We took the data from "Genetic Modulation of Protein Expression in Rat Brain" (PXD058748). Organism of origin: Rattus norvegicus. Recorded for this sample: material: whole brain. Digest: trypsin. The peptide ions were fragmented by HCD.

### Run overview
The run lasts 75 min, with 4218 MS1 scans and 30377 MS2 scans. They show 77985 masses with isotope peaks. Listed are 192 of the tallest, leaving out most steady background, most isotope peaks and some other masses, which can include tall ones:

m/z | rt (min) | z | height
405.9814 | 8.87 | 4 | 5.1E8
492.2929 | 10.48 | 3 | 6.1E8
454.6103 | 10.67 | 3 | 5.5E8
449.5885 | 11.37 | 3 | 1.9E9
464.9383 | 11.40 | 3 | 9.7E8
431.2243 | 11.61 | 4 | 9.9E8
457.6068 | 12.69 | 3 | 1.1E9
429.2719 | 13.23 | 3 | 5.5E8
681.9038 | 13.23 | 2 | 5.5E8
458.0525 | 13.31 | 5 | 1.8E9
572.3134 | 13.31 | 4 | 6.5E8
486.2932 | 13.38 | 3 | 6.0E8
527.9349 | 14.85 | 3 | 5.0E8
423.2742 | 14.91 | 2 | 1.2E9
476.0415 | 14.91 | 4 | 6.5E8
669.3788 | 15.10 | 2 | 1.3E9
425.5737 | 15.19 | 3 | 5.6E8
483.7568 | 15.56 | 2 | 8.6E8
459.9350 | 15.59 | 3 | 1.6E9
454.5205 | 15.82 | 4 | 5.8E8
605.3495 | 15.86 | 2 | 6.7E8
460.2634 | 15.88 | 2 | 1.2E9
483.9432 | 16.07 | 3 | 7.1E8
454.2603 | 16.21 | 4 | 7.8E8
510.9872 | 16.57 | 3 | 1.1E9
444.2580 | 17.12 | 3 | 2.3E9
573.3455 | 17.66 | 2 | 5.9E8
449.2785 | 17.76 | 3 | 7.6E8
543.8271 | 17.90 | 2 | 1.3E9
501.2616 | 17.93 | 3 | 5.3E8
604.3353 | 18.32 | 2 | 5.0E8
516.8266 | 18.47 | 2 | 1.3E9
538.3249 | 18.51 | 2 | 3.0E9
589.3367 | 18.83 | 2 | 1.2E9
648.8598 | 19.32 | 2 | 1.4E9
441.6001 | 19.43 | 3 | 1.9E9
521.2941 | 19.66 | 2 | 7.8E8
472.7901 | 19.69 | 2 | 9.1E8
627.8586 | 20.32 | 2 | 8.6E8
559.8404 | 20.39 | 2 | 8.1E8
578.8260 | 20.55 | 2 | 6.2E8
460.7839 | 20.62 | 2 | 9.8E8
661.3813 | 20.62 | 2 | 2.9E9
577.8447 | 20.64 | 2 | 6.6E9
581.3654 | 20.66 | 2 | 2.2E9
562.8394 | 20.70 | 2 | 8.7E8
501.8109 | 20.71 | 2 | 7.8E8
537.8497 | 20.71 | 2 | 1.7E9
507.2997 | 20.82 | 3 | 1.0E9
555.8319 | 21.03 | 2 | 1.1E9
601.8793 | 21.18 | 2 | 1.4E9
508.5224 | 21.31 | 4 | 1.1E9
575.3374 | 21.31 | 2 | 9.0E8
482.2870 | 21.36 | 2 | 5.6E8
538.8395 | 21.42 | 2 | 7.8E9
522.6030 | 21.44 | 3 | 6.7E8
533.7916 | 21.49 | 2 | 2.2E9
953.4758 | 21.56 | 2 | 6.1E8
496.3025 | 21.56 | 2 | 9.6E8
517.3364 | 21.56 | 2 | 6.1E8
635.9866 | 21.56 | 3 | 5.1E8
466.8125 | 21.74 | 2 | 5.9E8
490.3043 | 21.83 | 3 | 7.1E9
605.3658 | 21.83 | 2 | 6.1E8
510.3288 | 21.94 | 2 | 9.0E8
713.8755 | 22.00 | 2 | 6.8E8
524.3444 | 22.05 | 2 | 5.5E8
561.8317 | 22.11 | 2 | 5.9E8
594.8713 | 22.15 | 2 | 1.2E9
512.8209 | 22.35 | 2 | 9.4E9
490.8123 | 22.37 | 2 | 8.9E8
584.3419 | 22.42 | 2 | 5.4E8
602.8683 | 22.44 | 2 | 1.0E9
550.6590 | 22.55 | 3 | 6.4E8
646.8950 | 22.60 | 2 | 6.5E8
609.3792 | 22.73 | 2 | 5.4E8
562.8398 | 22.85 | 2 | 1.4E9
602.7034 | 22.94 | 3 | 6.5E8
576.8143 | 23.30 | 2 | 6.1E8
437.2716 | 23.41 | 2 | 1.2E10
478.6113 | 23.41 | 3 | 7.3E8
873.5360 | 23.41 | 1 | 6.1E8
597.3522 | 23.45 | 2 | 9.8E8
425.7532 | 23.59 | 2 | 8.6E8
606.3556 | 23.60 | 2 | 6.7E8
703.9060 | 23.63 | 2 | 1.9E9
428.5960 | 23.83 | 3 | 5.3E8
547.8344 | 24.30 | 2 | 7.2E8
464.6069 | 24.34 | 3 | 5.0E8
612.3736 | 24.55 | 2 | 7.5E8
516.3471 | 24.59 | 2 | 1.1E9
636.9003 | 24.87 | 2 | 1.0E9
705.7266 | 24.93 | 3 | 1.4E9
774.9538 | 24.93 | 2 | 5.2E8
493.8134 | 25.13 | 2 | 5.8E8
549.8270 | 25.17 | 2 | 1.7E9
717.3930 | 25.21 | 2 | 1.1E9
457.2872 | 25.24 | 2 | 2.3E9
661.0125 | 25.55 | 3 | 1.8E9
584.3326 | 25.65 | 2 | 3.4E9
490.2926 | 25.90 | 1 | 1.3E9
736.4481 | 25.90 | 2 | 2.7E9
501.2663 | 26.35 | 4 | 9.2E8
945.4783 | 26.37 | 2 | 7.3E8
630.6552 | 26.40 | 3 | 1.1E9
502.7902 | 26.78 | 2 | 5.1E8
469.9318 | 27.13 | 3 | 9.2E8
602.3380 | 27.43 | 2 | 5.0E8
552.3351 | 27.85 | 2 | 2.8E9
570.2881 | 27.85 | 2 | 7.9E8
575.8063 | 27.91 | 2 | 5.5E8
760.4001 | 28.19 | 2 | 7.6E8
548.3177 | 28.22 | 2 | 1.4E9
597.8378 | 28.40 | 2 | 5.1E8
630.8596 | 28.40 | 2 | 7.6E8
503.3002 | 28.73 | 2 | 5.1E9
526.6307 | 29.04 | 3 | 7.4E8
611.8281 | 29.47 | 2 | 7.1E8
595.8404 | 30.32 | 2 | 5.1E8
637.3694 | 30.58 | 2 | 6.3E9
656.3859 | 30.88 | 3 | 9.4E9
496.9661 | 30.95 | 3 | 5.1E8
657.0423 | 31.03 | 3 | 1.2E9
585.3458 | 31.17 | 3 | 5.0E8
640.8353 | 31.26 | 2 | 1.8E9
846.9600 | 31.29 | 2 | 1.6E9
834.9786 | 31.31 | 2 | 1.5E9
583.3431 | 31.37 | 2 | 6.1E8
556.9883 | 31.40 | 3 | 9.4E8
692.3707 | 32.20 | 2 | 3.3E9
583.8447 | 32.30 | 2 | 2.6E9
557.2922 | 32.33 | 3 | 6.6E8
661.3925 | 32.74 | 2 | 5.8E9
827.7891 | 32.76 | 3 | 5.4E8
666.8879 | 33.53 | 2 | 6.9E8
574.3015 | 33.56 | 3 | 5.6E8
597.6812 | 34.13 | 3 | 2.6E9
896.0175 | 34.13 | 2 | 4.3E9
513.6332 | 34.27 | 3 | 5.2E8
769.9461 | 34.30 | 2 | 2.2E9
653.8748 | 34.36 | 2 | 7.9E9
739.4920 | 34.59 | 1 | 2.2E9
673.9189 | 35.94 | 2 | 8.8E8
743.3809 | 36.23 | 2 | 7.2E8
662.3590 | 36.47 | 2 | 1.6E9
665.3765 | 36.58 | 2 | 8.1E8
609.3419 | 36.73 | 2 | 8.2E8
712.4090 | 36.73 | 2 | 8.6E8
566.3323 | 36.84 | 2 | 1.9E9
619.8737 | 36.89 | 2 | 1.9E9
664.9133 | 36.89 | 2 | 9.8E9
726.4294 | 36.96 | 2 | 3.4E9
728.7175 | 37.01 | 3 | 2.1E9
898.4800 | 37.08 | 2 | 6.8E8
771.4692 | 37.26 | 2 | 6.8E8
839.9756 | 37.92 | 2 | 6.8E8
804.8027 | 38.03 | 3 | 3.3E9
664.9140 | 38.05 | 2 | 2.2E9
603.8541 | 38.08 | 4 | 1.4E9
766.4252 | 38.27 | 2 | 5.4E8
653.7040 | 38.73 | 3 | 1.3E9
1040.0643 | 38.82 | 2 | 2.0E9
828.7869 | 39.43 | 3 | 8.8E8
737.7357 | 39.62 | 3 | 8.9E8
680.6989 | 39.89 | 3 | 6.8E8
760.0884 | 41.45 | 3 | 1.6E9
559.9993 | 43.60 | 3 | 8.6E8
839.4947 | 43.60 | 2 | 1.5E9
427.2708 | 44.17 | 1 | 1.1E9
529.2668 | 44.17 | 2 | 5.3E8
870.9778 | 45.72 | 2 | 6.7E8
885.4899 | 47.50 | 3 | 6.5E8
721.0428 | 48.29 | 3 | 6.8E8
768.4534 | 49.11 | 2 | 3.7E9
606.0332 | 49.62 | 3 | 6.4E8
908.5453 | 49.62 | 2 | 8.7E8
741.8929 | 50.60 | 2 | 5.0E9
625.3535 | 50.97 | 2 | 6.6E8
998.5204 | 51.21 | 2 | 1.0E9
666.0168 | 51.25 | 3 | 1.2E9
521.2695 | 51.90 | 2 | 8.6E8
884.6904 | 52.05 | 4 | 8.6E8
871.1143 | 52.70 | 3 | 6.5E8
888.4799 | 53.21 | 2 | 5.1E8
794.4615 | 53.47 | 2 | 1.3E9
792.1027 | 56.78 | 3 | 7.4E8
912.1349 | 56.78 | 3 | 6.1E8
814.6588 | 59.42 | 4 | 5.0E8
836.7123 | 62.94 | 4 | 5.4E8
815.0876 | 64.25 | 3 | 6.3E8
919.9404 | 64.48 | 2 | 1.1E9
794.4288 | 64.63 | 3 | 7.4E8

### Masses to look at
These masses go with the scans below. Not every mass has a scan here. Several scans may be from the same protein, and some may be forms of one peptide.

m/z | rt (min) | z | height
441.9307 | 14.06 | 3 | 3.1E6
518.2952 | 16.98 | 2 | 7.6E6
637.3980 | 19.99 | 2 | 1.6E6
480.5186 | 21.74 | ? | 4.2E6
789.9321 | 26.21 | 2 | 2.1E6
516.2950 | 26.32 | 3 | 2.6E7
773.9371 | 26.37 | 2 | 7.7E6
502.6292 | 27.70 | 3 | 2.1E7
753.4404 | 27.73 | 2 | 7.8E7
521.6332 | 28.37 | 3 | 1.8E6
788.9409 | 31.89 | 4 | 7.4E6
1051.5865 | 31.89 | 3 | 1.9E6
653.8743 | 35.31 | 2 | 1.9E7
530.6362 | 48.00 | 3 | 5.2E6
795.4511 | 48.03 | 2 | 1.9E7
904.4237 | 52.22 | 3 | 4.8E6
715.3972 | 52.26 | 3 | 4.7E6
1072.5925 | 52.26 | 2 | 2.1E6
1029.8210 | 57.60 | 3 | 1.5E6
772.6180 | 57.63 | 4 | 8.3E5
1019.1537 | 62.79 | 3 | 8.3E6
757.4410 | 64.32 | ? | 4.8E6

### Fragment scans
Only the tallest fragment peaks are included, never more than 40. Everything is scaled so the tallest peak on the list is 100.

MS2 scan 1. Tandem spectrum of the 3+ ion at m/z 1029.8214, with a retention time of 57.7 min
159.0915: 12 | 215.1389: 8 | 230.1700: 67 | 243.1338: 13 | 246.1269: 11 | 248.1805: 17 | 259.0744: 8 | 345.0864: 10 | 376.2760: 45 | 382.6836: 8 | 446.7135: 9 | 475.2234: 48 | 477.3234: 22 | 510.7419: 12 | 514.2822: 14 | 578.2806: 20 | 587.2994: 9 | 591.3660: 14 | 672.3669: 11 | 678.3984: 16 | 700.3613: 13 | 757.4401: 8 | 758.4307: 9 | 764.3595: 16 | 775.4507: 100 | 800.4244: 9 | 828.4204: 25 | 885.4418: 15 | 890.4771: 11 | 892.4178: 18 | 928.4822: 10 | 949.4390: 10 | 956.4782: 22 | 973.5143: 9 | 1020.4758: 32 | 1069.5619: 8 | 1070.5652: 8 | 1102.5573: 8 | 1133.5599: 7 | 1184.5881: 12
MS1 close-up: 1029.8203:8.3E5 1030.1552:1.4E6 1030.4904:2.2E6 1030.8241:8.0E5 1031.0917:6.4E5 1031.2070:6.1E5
Proposed peptide: [+229.1629]-M[+15.9949]SNWQGAIDSC[+57.0215]LEALEM[+15.9949]DPSNTK[+229.1629] (99%)
From: Peptidyl-prolyl cis-trans isomerase D (Ppid, Q6DGG0)
Fragment assignments:
W immonium 159.0915
int(LE-CO) 215.1389
tag ion 230.1700
int(LE) 243.1338
y(1)+ 376.2760
y(2)+ 477.3234
y(7)-NH3++ 510.7419
b(3)-CH4SO+ 514.2822
b(3)+ 578.2806
y(3)+ 591.3660
y(4)+ 678.3984
b(4)-CH4SO+ 700.3613
y(5)-H2O+ 757.4401
y(5)-NH3+ 758.4307
b(4)+ 764.3595
y(5)+ 775.4507
b(5)-CH4SO+ 828.4204
b(6)-CH4SO+ 885.4418
y(6)+ 890.4771
b(5)+ 892.4178
b(6)+ 949.4390
b(7)-CH4SO+ 956.4782
y(7)-CH4SO+ 973.5143
b(7)+ 1020.4758
b(8)-CH4SO+ 1069.5619
b(8)-CH4SO+ iso1 1070.5652
y(8)-CH4SO+ 1102.5573
b(8)+ 1133.5599
b(9)-CH4SO+ 1184.5881

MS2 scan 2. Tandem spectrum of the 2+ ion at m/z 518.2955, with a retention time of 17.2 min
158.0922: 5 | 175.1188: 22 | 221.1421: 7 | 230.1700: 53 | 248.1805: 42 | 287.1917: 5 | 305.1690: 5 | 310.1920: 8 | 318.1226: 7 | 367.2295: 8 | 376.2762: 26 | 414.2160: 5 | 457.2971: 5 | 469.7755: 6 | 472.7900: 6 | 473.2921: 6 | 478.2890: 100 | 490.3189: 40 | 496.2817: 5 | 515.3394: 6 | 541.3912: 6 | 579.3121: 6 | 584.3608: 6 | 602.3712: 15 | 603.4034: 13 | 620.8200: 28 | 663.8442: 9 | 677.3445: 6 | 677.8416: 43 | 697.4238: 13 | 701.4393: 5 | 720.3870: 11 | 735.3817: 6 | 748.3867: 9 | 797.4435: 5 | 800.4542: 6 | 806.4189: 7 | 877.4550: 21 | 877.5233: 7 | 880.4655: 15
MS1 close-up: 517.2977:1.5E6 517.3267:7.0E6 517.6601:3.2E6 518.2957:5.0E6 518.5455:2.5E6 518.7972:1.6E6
Proposed peptide: [+229.1629]-ATISVC[+57.0215]R (90%)
From: Unc-80 homolog, NALCN channel complex subunit (Unc80, D3ZXX3)
Fragment assignments:
y(1)-NH3+ 158.0922
y(1)+ 175.1188
tag ion 230.1700
y(2)-NH3+ 318.1226
b(3)+ 515.3394
b(4)-H2O+ 584.3608
b(4)+ 602.3712
b(5)+ 701.4393
y(6)+ 735.3817

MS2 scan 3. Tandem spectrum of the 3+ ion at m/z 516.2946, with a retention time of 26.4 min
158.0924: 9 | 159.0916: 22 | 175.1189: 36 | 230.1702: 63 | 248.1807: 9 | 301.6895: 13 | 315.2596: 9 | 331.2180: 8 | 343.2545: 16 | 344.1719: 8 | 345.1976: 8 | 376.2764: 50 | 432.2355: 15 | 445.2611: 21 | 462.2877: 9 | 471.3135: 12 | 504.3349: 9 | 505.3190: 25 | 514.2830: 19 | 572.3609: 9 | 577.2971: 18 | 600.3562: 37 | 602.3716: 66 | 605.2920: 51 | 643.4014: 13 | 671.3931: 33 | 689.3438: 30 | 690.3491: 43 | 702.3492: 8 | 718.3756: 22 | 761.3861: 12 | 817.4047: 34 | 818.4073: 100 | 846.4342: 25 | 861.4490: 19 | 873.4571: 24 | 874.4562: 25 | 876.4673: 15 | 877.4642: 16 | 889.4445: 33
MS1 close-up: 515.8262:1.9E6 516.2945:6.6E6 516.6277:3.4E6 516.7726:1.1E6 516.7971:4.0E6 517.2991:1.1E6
Proposed peptide: [+229.1629]-SQC[+57.0215]LQVPEK[+229.1629] (99%)
From: RCG53787 (Pdcd2l, A6JA87)
Fragment assignments:
tag ion 230.1702
y(3)++ 301.6895
y(1)+ 376.2764
b(2)+ 445.2611
y(2)+ 505.3190
a(3)+ 577.2971
y(3)+ 602.3716
b(3)+ 605.2920
b(4)+ 718.3756
b(5)+ 846.4342

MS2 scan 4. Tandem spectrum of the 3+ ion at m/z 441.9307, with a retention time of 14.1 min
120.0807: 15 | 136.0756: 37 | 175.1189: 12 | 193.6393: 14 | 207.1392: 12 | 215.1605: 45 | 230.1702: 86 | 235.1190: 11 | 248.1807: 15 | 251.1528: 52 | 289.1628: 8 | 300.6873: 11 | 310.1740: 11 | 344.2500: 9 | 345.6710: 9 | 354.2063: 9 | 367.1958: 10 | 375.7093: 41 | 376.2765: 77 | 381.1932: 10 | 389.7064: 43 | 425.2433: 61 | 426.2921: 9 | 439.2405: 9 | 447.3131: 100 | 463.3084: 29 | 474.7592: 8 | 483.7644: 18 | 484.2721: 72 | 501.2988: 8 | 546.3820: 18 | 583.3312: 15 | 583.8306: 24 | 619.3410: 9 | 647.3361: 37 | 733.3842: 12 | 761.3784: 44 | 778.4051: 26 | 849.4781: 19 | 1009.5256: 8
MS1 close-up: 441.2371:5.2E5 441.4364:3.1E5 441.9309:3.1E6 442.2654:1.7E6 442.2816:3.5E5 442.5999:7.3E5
Proposed peptide: [+229.1629]-RDYNVAK[+229.1629] (99%)
From: ADAM metallopeptidase domain 22 (Adam22, M0R5P8)
Fragment assignments:
Y immonium 136.0756
b(1)++ 193.6393
tag ion 230.1702
b(2)++ 251.1528
y(1)+ 376.2765
b(4)-NH3++ 381.1932
b(4)++ 389.7064
b(5)++ 439.2405
y(2)+ 447.3131
b(6)++ 474.7592
b(2)-NH3+ 484.2721
b(2)+ 501.2988
y(3)+ 546.3820
b(3)-NH3+ 647.3361
b(4)-NH3+ 761.3784
b(4)+ 778.4051

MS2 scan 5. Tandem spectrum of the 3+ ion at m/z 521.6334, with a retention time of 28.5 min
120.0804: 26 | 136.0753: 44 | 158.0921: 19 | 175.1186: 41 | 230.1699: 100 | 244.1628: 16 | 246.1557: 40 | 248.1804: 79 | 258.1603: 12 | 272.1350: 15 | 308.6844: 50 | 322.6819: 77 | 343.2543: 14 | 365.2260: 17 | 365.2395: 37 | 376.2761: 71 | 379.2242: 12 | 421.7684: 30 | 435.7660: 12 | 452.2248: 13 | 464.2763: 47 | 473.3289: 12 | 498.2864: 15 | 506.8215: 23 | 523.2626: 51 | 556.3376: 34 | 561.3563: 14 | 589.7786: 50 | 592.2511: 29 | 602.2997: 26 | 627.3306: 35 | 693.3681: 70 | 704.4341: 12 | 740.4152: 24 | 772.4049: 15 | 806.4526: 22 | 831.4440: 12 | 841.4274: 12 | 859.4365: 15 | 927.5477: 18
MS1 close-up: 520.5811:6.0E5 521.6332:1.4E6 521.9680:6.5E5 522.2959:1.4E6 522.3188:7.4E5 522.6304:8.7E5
Proposed peptide: [+229.1629]-REELIGIAYNR (99%)
From: FERM domain containing kindlin 2 (Fermt2, A0A8I6G699)
Fragment assignments:
Y immonium 136.0753
y(1)-NH3+ 158.0921
y(1)+ 175.1186
tag ion 230.1699
b(2)++ 258.1603
y(2)-NH3+ 272.1350
b(3)++ 322.6819
b(4)++ 379.2242
b(5)++ 435.7660
y(3)+ 452.2248
b(6)++ 464.2763
b(2)-NH3+ 498.2864
y(4)+ 523.2626
b(8)++ 556.3376
b(3)-NH3+ 627.3306
y(6)+ 693.3681
b(4)-NH3+ 740.4152
y(7)+ 806.4526
b(6)+ 927.5477

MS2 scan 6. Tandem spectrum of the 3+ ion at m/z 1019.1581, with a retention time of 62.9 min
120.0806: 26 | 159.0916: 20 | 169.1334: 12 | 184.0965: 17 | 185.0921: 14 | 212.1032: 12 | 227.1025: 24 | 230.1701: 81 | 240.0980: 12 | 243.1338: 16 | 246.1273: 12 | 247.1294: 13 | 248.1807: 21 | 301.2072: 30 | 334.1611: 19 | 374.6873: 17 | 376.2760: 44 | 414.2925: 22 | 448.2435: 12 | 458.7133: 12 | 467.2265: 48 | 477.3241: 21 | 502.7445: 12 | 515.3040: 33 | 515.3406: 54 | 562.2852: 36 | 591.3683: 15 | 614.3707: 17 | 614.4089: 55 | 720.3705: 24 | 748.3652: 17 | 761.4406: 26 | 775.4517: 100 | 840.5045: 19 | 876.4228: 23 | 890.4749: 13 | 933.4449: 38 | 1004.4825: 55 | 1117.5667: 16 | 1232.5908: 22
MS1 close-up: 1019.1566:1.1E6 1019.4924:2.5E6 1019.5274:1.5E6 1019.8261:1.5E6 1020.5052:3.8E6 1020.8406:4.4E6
Compared with scan 1, this peptide measures about 31.99 Da lighter. The peaks in common include scan 1's y(1)+, y(2)+, y(3)+, y(5)+ and y(6)+.
Proposed peptide: [+229.1629]-MSNWQGAIDSC[+57.0215]LEALEMDPSNTK[+229.1629] (99%)
From: Peptidyl-prolyl cis-trans isomerase D (Ppid, Q6DGG0)
Fragment assignments:
W immonium 159.0916
int(PS) 185.0921
tag ion 230.1701
int(LE) 243.1338
y(1)+ 376.2760
b(2)+ 448.2435
y(2)+ 477.3241
y(7)-NH3++ 502.7445
b(3)+ 562.2852
y(3)+ 591.3683
a(4)+ 720.3705
b(4)+ 748.3652
y(5)+ 775.4517
b(5)+ 876.4228
y(6)+ 890.4749
b(6)+ 933.4449
b(7)+ 1004.4825
b(8)+ 1117.5667
b(9)+ 1232.5908

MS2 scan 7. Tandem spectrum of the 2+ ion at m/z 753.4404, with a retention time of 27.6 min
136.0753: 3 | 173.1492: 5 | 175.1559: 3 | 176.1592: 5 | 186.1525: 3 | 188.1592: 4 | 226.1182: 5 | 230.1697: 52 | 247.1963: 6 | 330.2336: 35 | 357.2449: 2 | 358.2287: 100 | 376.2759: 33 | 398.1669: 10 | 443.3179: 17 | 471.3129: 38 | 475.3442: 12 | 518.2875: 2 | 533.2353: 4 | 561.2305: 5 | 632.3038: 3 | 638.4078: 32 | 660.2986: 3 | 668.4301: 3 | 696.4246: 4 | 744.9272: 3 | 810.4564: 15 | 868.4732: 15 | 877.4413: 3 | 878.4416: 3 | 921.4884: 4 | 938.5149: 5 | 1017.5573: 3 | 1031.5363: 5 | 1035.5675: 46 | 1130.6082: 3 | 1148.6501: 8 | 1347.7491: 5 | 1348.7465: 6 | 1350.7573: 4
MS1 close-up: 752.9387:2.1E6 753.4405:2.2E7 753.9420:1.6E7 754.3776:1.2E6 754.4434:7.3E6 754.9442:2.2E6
Proposed peptide: [+229.1629]-QLPQGDYVK[+229.1629] (99%)
From: ADAM metallopeptidase domain 22 (Adam22, M0R5P8)
Fragment assignments:
Y immonium 136.0753
int(PQ) 226.1182
tag ion 230.1697
a(1)+ 330.2336
b(1)+ 358.2287
y(1)+ 376.2759
int(PQGD) 398.1669
a(2)+ 443.3179
b(2)+ 471.3129
y(2)+ 475.3442
y(7)++ 518.2875
int(PQGDY) 561.2305
y(3)+ 638.4078
int(PQGDYV) 660.2986
a(4)+ 668.4301
b(4)+ 696.4246
parent-NH3++ 744.9272
y(5)+ 810.4564
b(6)+ 868.4732
y(6)-NH3+ 921.4884
y(6)+ 938.5149
y(7)-H2O+ 1017.5573
b(7)+ 1031.5363
y(7)+ 1035.5675
b(8)+ 1130.6082
y(8)+ 1148.6501

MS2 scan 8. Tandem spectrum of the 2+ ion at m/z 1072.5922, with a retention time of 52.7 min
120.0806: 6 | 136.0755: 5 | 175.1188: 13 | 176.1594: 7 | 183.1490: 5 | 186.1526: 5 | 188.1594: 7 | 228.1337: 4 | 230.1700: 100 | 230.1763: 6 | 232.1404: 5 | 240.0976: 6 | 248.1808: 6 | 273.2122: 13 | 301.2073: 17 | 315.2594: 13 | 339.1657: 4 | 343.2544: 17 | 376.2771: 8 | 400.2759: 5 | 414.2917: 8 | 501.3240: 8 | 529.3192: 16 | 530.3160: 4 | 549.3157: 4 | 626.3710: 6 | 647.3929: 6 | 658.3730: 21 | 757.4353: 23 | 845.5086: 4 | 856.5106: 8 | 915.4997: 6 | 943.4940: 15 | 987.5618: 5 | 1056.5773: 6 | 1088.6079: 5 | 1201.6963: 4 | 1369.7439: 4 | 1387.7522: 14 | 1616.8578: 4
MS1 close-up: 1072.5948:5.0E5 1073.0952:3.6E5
Proposed peptide: [+229.1629]-LGELDGEITSTLVVQQGR (99%)
From: ADAM metallopeptidase domain 22 (Adam22, M0R5P8)
Fragment assignments:
y(1)+ 175.1188
tag ion 230.1700
y(2)+ 232.1404
a(1)+ 315.2594
b(1)+ 343.2544
b(2)+ 400.2759
a(3)+ 501.3240
b(3)+ 529.3192
b(5)+ 757.4353
a(7)+ 915.4997
b(7)+ 943.4940
y(9)+ 987.5618
b(8)+ 1056.5773
y(10)+ 1088.6079
y(11)+ 1201.6963
y(13)-H2O+ 1369.7439
y(13)+ 1387.7522

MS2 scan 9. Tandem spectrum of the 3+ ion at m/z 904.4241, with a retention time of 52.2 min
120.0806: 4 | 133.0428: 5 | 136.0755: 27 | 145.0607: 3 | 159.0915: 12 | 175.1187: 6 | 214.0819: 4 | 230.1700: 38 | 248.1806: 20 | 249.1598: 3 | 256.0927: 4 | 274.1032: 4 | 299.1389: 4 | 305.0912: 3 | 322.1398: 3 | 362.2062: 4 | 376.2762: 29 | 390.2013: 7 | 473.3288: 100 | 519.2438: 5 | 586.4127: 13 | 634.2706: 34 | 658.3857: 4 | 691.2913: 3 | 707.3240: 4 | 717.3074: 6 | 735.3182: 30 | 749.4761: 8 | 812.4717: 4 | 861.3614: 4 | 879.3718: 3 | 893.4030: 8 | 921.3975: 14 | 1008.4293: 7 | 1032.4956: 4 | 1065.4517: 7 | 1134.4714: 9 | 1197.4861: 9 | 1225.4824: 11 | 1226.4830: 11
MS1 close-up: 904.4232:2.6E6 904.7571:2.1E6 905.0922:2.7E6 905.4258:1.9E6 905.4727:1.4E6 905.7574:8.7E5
Proposed peptide: [+229.1629]-C[+57.0215]EDTWSGC[+57.0215]IMGDTGYYLPK[+229.1629] (99%)
From: ADAM metallopeptidase domain 22 (Adam22, M0R5P8)
Fragment assignments:
C(cam) immonium 133.0428
Y immonium 136.0755
int(SG) 145.0607
W immonium 159.0915
tag ion 230.1700
int(GDT-H2O) 256.0927
int(GDT) 274.1032
int(SGC[+57.0215]) 305.0912
int(TGY) 322.1398
a(1)+ 362.2062
y(1)+ 376.2762
b(1)+ 390.2013
y(2)+ 473.3288
b(2)+ 519.2438
y(3)+ 586.4127
b(3)+ 634.2706
a(4)+ 707.3240
b(4)-H2O+ 717.3074
b(4)+ 735.3182
y(4)+ 749.4761
a(5)+ 893.4030
b(5)+ 921.3975
b(6)+ 1008.4293
b(7)+ 1065.4517
a(8)+ 1197.4861
b(8)+ 1225.4824
b(8)+ iso1 1226.4830

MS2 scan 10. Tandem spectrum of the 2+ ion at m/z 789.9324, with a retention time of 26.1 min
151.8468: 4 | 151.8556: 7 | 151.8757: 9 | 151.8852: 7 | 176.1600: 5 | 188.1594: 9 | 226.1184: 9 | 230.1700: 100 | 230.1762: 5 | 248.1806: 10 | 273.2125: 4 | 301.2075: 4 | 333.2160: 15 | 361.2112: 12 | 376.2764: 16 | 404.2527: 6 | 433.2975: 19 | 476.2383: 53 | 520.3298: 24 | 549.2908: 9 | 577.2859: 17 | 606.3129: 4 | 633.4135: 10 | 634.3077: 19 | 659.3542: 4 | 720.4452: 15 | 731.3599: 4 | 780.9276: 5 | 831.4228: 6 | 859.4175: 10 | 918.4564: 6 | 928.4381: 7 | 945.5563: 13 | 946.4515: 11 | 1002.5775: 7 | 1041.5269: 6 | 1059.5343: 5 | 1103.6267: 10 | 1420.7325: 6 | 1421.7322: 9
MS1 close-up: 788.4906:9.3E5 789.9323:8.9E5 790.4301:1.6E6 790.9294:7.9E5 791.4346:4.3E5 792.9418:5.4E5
Proposed peptide: [+229.1629]-MDTGPQSLSGK[+229.1629] (99%)
From: General transcription factor IIF subunit 1 (Gtf2f1, Q6AY96)
Fragment assignments:
int(PQ) 226.1184
tag ion 230.1700
a(1)+ 333.2160
b(1)+ 361.2112
y(1)+ 376.2764
y(2)+ 433.2975
b(2)+ 476.2383
y(3)+ 520.3298
a(3)+ 549.2908
b(3)+ 577.2859
a(4)+ 606.3129
y(4)+ 633.4135
b(4)+ 634.3077
y(5)+ 720.4452
b(5)+ 731.3599
parent-H2O++ 780.9276
a(6)+ 831.4228
b(6)+ 859.4175
a(7)+ 918.4564
b(7)-H2O+ 928.4381
y(7)+ 945.5563
b(7)+ 946.4515
y(8)+ 1002.5775
b(8)-H2O+ 1041.5269
b(8)+ 1059.5343
y(9)+ 1103.6267

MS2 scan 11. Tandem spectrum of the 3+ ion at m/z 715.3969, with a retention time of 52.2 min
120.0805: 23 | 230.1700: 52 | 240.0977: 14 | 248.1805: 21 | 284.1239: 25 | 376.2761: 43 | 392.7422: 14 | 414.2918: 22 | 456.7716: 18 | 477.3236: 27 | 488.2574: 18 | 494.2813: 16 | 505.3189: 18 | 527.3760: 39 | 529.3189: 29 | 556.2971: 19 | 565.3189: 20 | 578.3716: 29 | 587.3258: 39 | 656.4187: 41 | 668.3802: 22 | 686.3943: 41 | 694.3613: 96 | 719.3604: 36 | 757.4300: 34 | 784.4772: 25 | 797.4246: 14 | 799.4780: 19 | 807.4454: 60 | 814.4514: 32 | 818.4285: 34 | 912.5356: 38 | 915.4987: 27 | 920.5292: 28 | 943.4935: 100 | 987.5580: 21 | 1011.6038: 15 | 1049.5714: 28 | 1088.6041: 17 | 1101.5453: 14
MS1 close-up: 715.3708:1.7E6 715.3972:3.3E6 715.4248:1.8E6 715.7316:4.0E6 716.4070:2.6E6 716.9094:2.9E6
Same neutral mass as scan 8, in a different charge state and at about the same time. The peaks in common include scan 8's b(3)+, b(5)+, b(7)+, y(9)+ and y(10)+.
Proposed peptide: [+229.1629]-LGELDGEITSTLVVQQGR (99%)
From: ADAM metallopeptidase domain 22 (Adam22, M0R5P8)
Fragment assignments:
tag ion 230.1700
y(4)+ 488.2574
y(9)++ 494.2813
b(3)+ 529.3189
y(5)+ 587.3258
y(6)+ 686.3943
b(5)+ 757.4300
y(7)+ 799.4780
b(6)+ 814.4514
a(7)+ 915.4987
b(7)+ 943.4935
y(9)+ 987.5580
y(10)+ 1088.6041
Probably co-isolated: [+229.1629]-AILEQQVLAEELTTK[+229.1629]/3 at m/z 715.42, with y(1)+ 376.2761, b(2)+ 414.2918, y(2)+ 477.3236, b(3)+ 527.3760, y(3)+ 578.3716, b(4)+ 656.4187, b(5)+ 784.4772, b(6)+ 912.5356, b(7)+ 1011.6038

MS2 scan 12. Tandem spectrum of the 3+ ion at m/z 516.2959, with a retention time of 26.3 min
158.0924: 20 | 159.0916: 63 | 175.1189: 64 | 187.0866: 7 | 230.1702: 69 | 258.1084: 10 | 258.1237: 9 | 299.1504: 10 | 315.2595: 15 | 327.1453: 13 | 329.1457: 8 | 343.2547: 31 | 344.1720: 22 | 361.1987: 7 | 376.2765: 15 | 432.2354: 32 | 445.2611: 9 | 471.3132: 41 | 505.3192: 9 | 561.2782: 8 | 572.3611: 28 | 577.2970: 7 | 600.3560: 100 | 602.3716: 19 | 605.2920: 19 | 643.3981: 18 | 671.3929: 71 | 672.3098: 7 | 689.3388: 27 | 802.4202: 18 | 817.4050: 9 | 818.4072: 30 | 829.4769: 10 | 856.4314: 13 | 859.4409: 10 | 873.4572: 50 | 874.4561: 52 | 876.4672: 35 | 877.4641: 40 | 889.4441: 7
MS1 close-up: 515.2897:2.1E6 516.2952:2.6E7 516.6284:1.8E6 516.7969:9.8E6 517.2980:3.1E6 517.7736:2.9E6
The same precursor as scan 3 and at about the same time. Recurring here: scan 3's b(2)+, b(3)+, y(1)+, y(2)+ and y(3)+.
Proposed peptide: [+229.1629]-SQC[+57.0215]LQVPEK[+229.1629] (90%)
From: RCG53787 (Pdcd2l, A6JA87)
Fragment assignments:
tag ion 230.1702
y(1)+ 376.2765
b(2)+ 445.2611
y(2)+ 505.3192
a(3)+ 577.2970
y(3)+ 602.3716
b(3)+ 605.2920

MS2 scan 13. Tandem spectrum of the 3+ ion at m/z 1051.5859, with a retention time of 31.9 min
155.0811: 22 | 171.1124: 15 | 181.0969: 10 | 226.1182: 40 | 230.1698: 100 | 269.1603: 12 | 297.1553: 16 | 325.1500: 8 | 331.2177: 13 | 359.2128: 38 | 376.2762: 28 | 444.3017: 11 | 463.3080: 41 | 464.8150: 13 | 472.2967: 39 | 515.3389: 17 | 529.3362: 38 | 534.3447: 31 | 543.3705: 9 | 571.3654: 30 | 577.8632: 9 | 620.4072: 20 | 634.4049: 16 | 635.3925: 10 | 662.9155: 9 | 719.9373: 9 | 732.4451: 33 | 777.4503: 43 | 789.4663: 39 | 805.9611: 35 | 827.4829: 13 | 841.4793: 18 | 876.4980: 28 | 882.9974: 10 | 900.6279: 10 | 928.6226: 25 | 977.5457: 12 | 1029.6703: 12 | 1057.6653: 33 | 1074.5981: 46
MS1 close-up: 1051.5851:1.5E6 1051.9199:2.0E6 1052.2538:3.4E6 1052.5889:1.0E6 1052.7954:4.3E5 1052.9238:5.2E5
Proposed peptide: [+229.1629]-ELVK[+229.1629]EPLGNDGATPGAAPTSGPTASK[+229.1629] (99%)
From: Vacuolar protein sorting-associated protein 11 homolog (Vps11, D3ZTB4)
Fragment assignments:
int(PG) 155.0811
int(LG) 171.1124
int(PGA) 226.1182
tag ion 230.1698
int(PGAA) 297.1553
a(1)+ 331.2177
b(1)+ 359.2128
y(1)+ 376.2762
a(2)+ 444.3017
y(2)+ 463.3080
b(4)++ 464.8150
b(2)+ 472.2967
b(5)++ 529.3362
y(3)+ 534.3447
a(3)+ 543.3705
b(3)+ 571.3654
b(6)++ 577.8632
b(7)++ 634.4049
y(4)+ 635.3925
b(8)++ 662.9155
b(9)++ 719.9373
y(5)+ 732.4451
b(10)++ 777.4503
y(6)+ 789.4663
b(11)++ 805.9611
b(12)++ 841.4793
y(7)+ 876.4980
b(13)-H2O++ 882.9974
a(4)+ 900.6279
b(4)+ 928.6226
y(8)+ 977.5457
a(5)+ 1029.6703
b(5)+ 1057.6653
y(9)+ 1074.5981

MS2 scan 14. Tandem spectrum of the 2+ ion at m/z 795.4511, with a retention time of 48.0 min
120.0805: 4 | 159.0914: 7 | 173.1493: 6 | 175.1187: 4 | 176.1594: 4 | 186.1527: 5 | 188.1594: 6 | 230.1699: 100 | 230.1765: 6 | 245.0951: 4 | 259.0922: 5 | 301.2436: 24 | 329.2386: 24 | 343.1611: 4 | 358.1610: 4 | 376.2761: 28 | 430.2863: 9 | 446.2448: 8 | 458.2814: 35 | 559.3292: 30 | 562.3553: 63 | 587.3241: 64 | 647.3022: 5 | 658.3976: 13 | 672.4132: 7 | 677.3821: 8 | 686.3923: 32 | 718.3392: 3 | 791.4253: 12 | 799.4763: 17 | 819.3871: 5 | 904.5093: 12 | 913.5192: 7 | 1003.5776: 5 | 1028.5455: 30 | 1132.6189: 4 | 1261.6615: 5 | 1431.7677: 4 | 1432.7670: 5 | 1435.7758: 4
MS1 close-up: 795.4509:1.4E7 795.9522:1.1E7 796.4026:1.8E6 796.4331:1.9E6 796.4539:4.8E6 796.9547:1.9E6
Proposed peptide: [+229.1629]-VEEVLNDWK[+229.1629] (99%)
From: Rab3 GTPase-activating protein catalytic subunit (Rab3gap1, F1LP59)
Fragment assignments:
W immonium 159.0914
tag ion 230.1699
int(EE) 259.0922
a(1)+ 301.2436
b(1)+ 329.2386
int(LND) 343.1611
int(EEV) 358.1610
y(1)+ 376.2761
a(2)+ 430.2863
b(2)+ 458.2814
a(3)+ 559.3292
y(2)+ 562.3553
b(3)+ 587.3241
a(4)+ 658.3976
y(3)+ 677.3821
b(4)+ 686.3923
y(4)+ 791.4253
b(5)+ 799.4763
y(5)+ 904.5093
b(6)+ 913.5192
y(6)+ 1003.5776
b(7)+ 1028.5455
y(7)+ 1132.6189
y(8)+ 1261.6615

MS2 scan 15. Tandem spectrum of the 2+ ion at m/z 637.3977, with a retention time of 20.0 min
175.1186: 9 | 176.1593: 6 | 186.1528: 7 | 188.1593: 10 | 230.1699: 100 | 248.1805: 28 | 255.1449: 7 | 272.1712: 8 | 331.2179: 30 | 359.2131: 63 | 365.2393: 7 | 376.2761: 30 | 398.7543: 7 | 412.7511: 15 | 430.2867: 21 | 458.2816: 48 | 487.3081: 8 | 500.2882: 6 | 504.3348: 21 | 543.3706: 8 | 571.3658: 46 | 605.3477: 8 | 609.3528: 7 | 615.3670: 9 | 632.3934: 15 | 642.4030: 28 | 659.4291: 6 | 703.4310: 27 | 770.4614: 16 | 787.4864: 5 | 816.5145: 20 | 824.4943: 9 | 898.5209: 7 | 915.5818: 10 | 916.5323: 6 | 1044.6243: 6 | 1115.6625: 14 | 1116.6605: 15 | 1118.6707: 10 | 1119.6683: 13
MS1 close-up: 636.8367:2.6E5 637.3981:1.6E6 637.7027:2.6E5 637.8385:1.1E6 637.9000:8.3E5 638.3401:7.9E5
Proposed peptide: [+229.1629]-EVLAQQK[+229.1629] (99%)
From: Ring finger protein 213 (Rnf213, A0A8I6AKP6)
Fragment assignments:
tag ion 230.1699
a(1)+ 331.2179
b(1)+ 359.2131
y(1)+ 376.2761
a(2)+ 430.2867
b(2)+ 458.2816
y(2)-NH3+ 487.3081
y(2)+ 504.3348
a(3)+ 543.3706
b(3)+ 571.3658
y(3)-NH3+ 615.3670
y(3)+ 632.3934
b(4)+ 642.4030
y(4)+ 703.4310
b(5)+ 770.4614
y(5)+ 816.5145
b(6)+ 898.5209
y(6)+ 915.5818

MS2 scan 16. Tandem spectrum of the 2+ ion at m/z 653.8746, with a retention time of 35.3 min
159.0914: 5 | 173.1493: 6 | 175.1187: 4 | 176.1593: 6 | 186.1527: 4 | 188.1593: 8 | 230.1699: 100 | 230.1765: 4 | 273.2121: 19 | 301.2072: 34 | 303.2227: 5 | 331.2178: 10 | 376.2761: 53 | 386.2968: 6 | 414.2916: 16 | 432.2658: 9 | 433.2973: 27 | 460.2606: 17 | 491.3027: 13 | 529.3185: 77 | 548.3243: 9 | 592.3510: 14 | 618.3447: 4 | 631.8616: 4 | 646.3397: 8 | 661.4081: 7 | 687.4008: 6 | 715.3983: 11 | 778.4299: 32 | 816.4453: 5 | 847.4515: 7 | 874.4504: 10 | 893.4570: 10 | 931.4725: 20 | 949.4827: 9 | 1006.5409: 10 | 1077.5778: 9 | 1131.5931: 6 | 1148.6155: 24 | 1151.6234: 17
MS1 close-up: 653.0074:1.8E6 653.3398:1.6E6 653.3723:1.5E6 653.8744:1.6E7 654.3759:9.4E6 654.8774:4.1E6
Proposed peptide: [+229.1629]-ALDWTDK[+229.1629] (99%)
From: RCG53787 (Pdcd2l, A6JA87)
Fragment assignments:
W immonium 159.0914
tag ion 230.1699
a(1)+ 273.2121
b(1)+ 301.2072
y(1)+ 376.2761
a(2)+ 386.2968
b(2)+ 414.2916
y(2)+ 491.3027
b(3)+ 529.3185
y(3)+ 592.3510
a(4)+ 687.4008
b(4)+ 715.3983
y(4)+ 778.4299
b(5)+ 816.4453
y(5)+ 893.4570
b(6)+ 931.4725
y(6)+ 1006.5409

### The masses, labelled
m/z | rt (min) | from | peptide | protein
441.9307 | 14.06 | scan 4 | [+229.1629]-RDYNVAK[+229.1629] | Adam22
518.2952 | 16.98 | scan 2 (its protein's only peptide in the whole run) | [+229.1629]-ATISVC[+57.0215]R | Unc80 (rests on one peptide)
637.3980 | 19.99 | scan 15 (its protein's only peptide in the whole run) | [+229.1629]-EVLAQQK[+229.1629] | Rnf213 (rests on one peptide)
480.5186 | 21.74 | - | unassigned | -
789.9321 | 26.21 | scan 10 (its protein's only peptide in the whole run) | [+229.1629]-MDTGPQSLSGK[+229.1629] | Gtf2f1 (rests on one peptide)
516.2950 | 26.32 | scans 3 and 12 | [+229.1629]-SQC[+57.0215]LQVPEK[+229.1629] | Pdcd2l
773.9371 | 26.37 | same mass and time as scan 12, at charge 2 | [+229.1629]-SQC[+57.0215]LQVPEK[+229.1629] | Pdcd2l
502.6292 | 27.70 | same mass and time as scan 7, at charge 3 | [+229.1629]-QLPQGDYVK[+229.1629] | Adam22
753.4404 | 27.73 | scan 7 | [+229.1629]-QLPQGDYVK[+229.1629] | Adam22
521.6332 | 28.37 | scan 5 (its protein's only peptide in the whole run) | [+229.1629]-REELIGIAYNR | Fermt2 (rests on one peptide)
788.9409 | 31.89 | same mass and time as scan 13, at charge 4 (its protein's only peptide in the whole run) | [+229.1629]-ELVK[+229.1629]EPLGNDGATPGAAPTSGPTASK[+229.1629] | Vps11 (rests on one peptide)
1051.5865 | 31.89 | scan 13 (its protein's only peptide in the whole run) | [+229.1629]-ELVK[+229.1629]EPLGNDGATPGAAPTSGPTASK[+229.1629] | Vps11 (rests on one peptide)
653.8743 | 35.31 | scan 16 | [+229.1629]-ALDWTDK[+229.1629] | Pdcd2l
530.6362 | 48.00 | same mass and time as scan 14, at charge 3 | [+229.1629]-VEEVLNDWK[+229.1629] | Rab3gap1
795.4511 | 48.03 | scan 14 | [+229.1629]-VEEVLNDWK[+229.1629] | Rab3gap1
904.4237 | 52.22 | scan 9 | [+229.1629]-C[+57.0215]EDTWSGC[+57.0215]IMGDTGYYLPK[+229.1629] | Adam22
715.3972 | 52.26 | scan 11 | [+229.1629]-LGELDGEITSTLVVQQGR | Adam22
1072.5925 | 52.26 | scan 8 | [+229.1629]-LGELDGEITSTLVVQQGR | Adam22
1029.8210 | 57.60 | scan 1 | [+229.1629]-M[+15.9949]SNWQGAIDSC[+57.0215]LEALEM[+15.9949]DPSNTK[+229.1629] | Ppid
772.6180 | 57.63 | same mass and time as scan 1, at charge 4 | [+229.1629]-M[+15.9949]SNWQGAIDSC[+57.0215]LEALEM[+15.9949]DPSNTK[+229.1629] | Ppid
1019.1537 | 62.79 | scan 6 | [+229.1629]-MSNWQGAIDSC[+57.0215]LEALEMDPSNTK[+229.1629] | Ppid
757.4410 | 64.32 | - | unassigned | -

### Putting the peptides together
- Scans 3, 12 and 16: 2 peptides of RCG53787 (Pdcd2l, A6JA87). These scans cover residues 98-106 and 155-161 of its 360 residues.
- Scans 4, 7, 8, 9 and 11: 4 peptides of ADAM metallopeptidase domain 22 (Adam22, M0R5P8). These scans cover residues 391-409, 611-628, 765-773 and 893-899 of its 961 residues.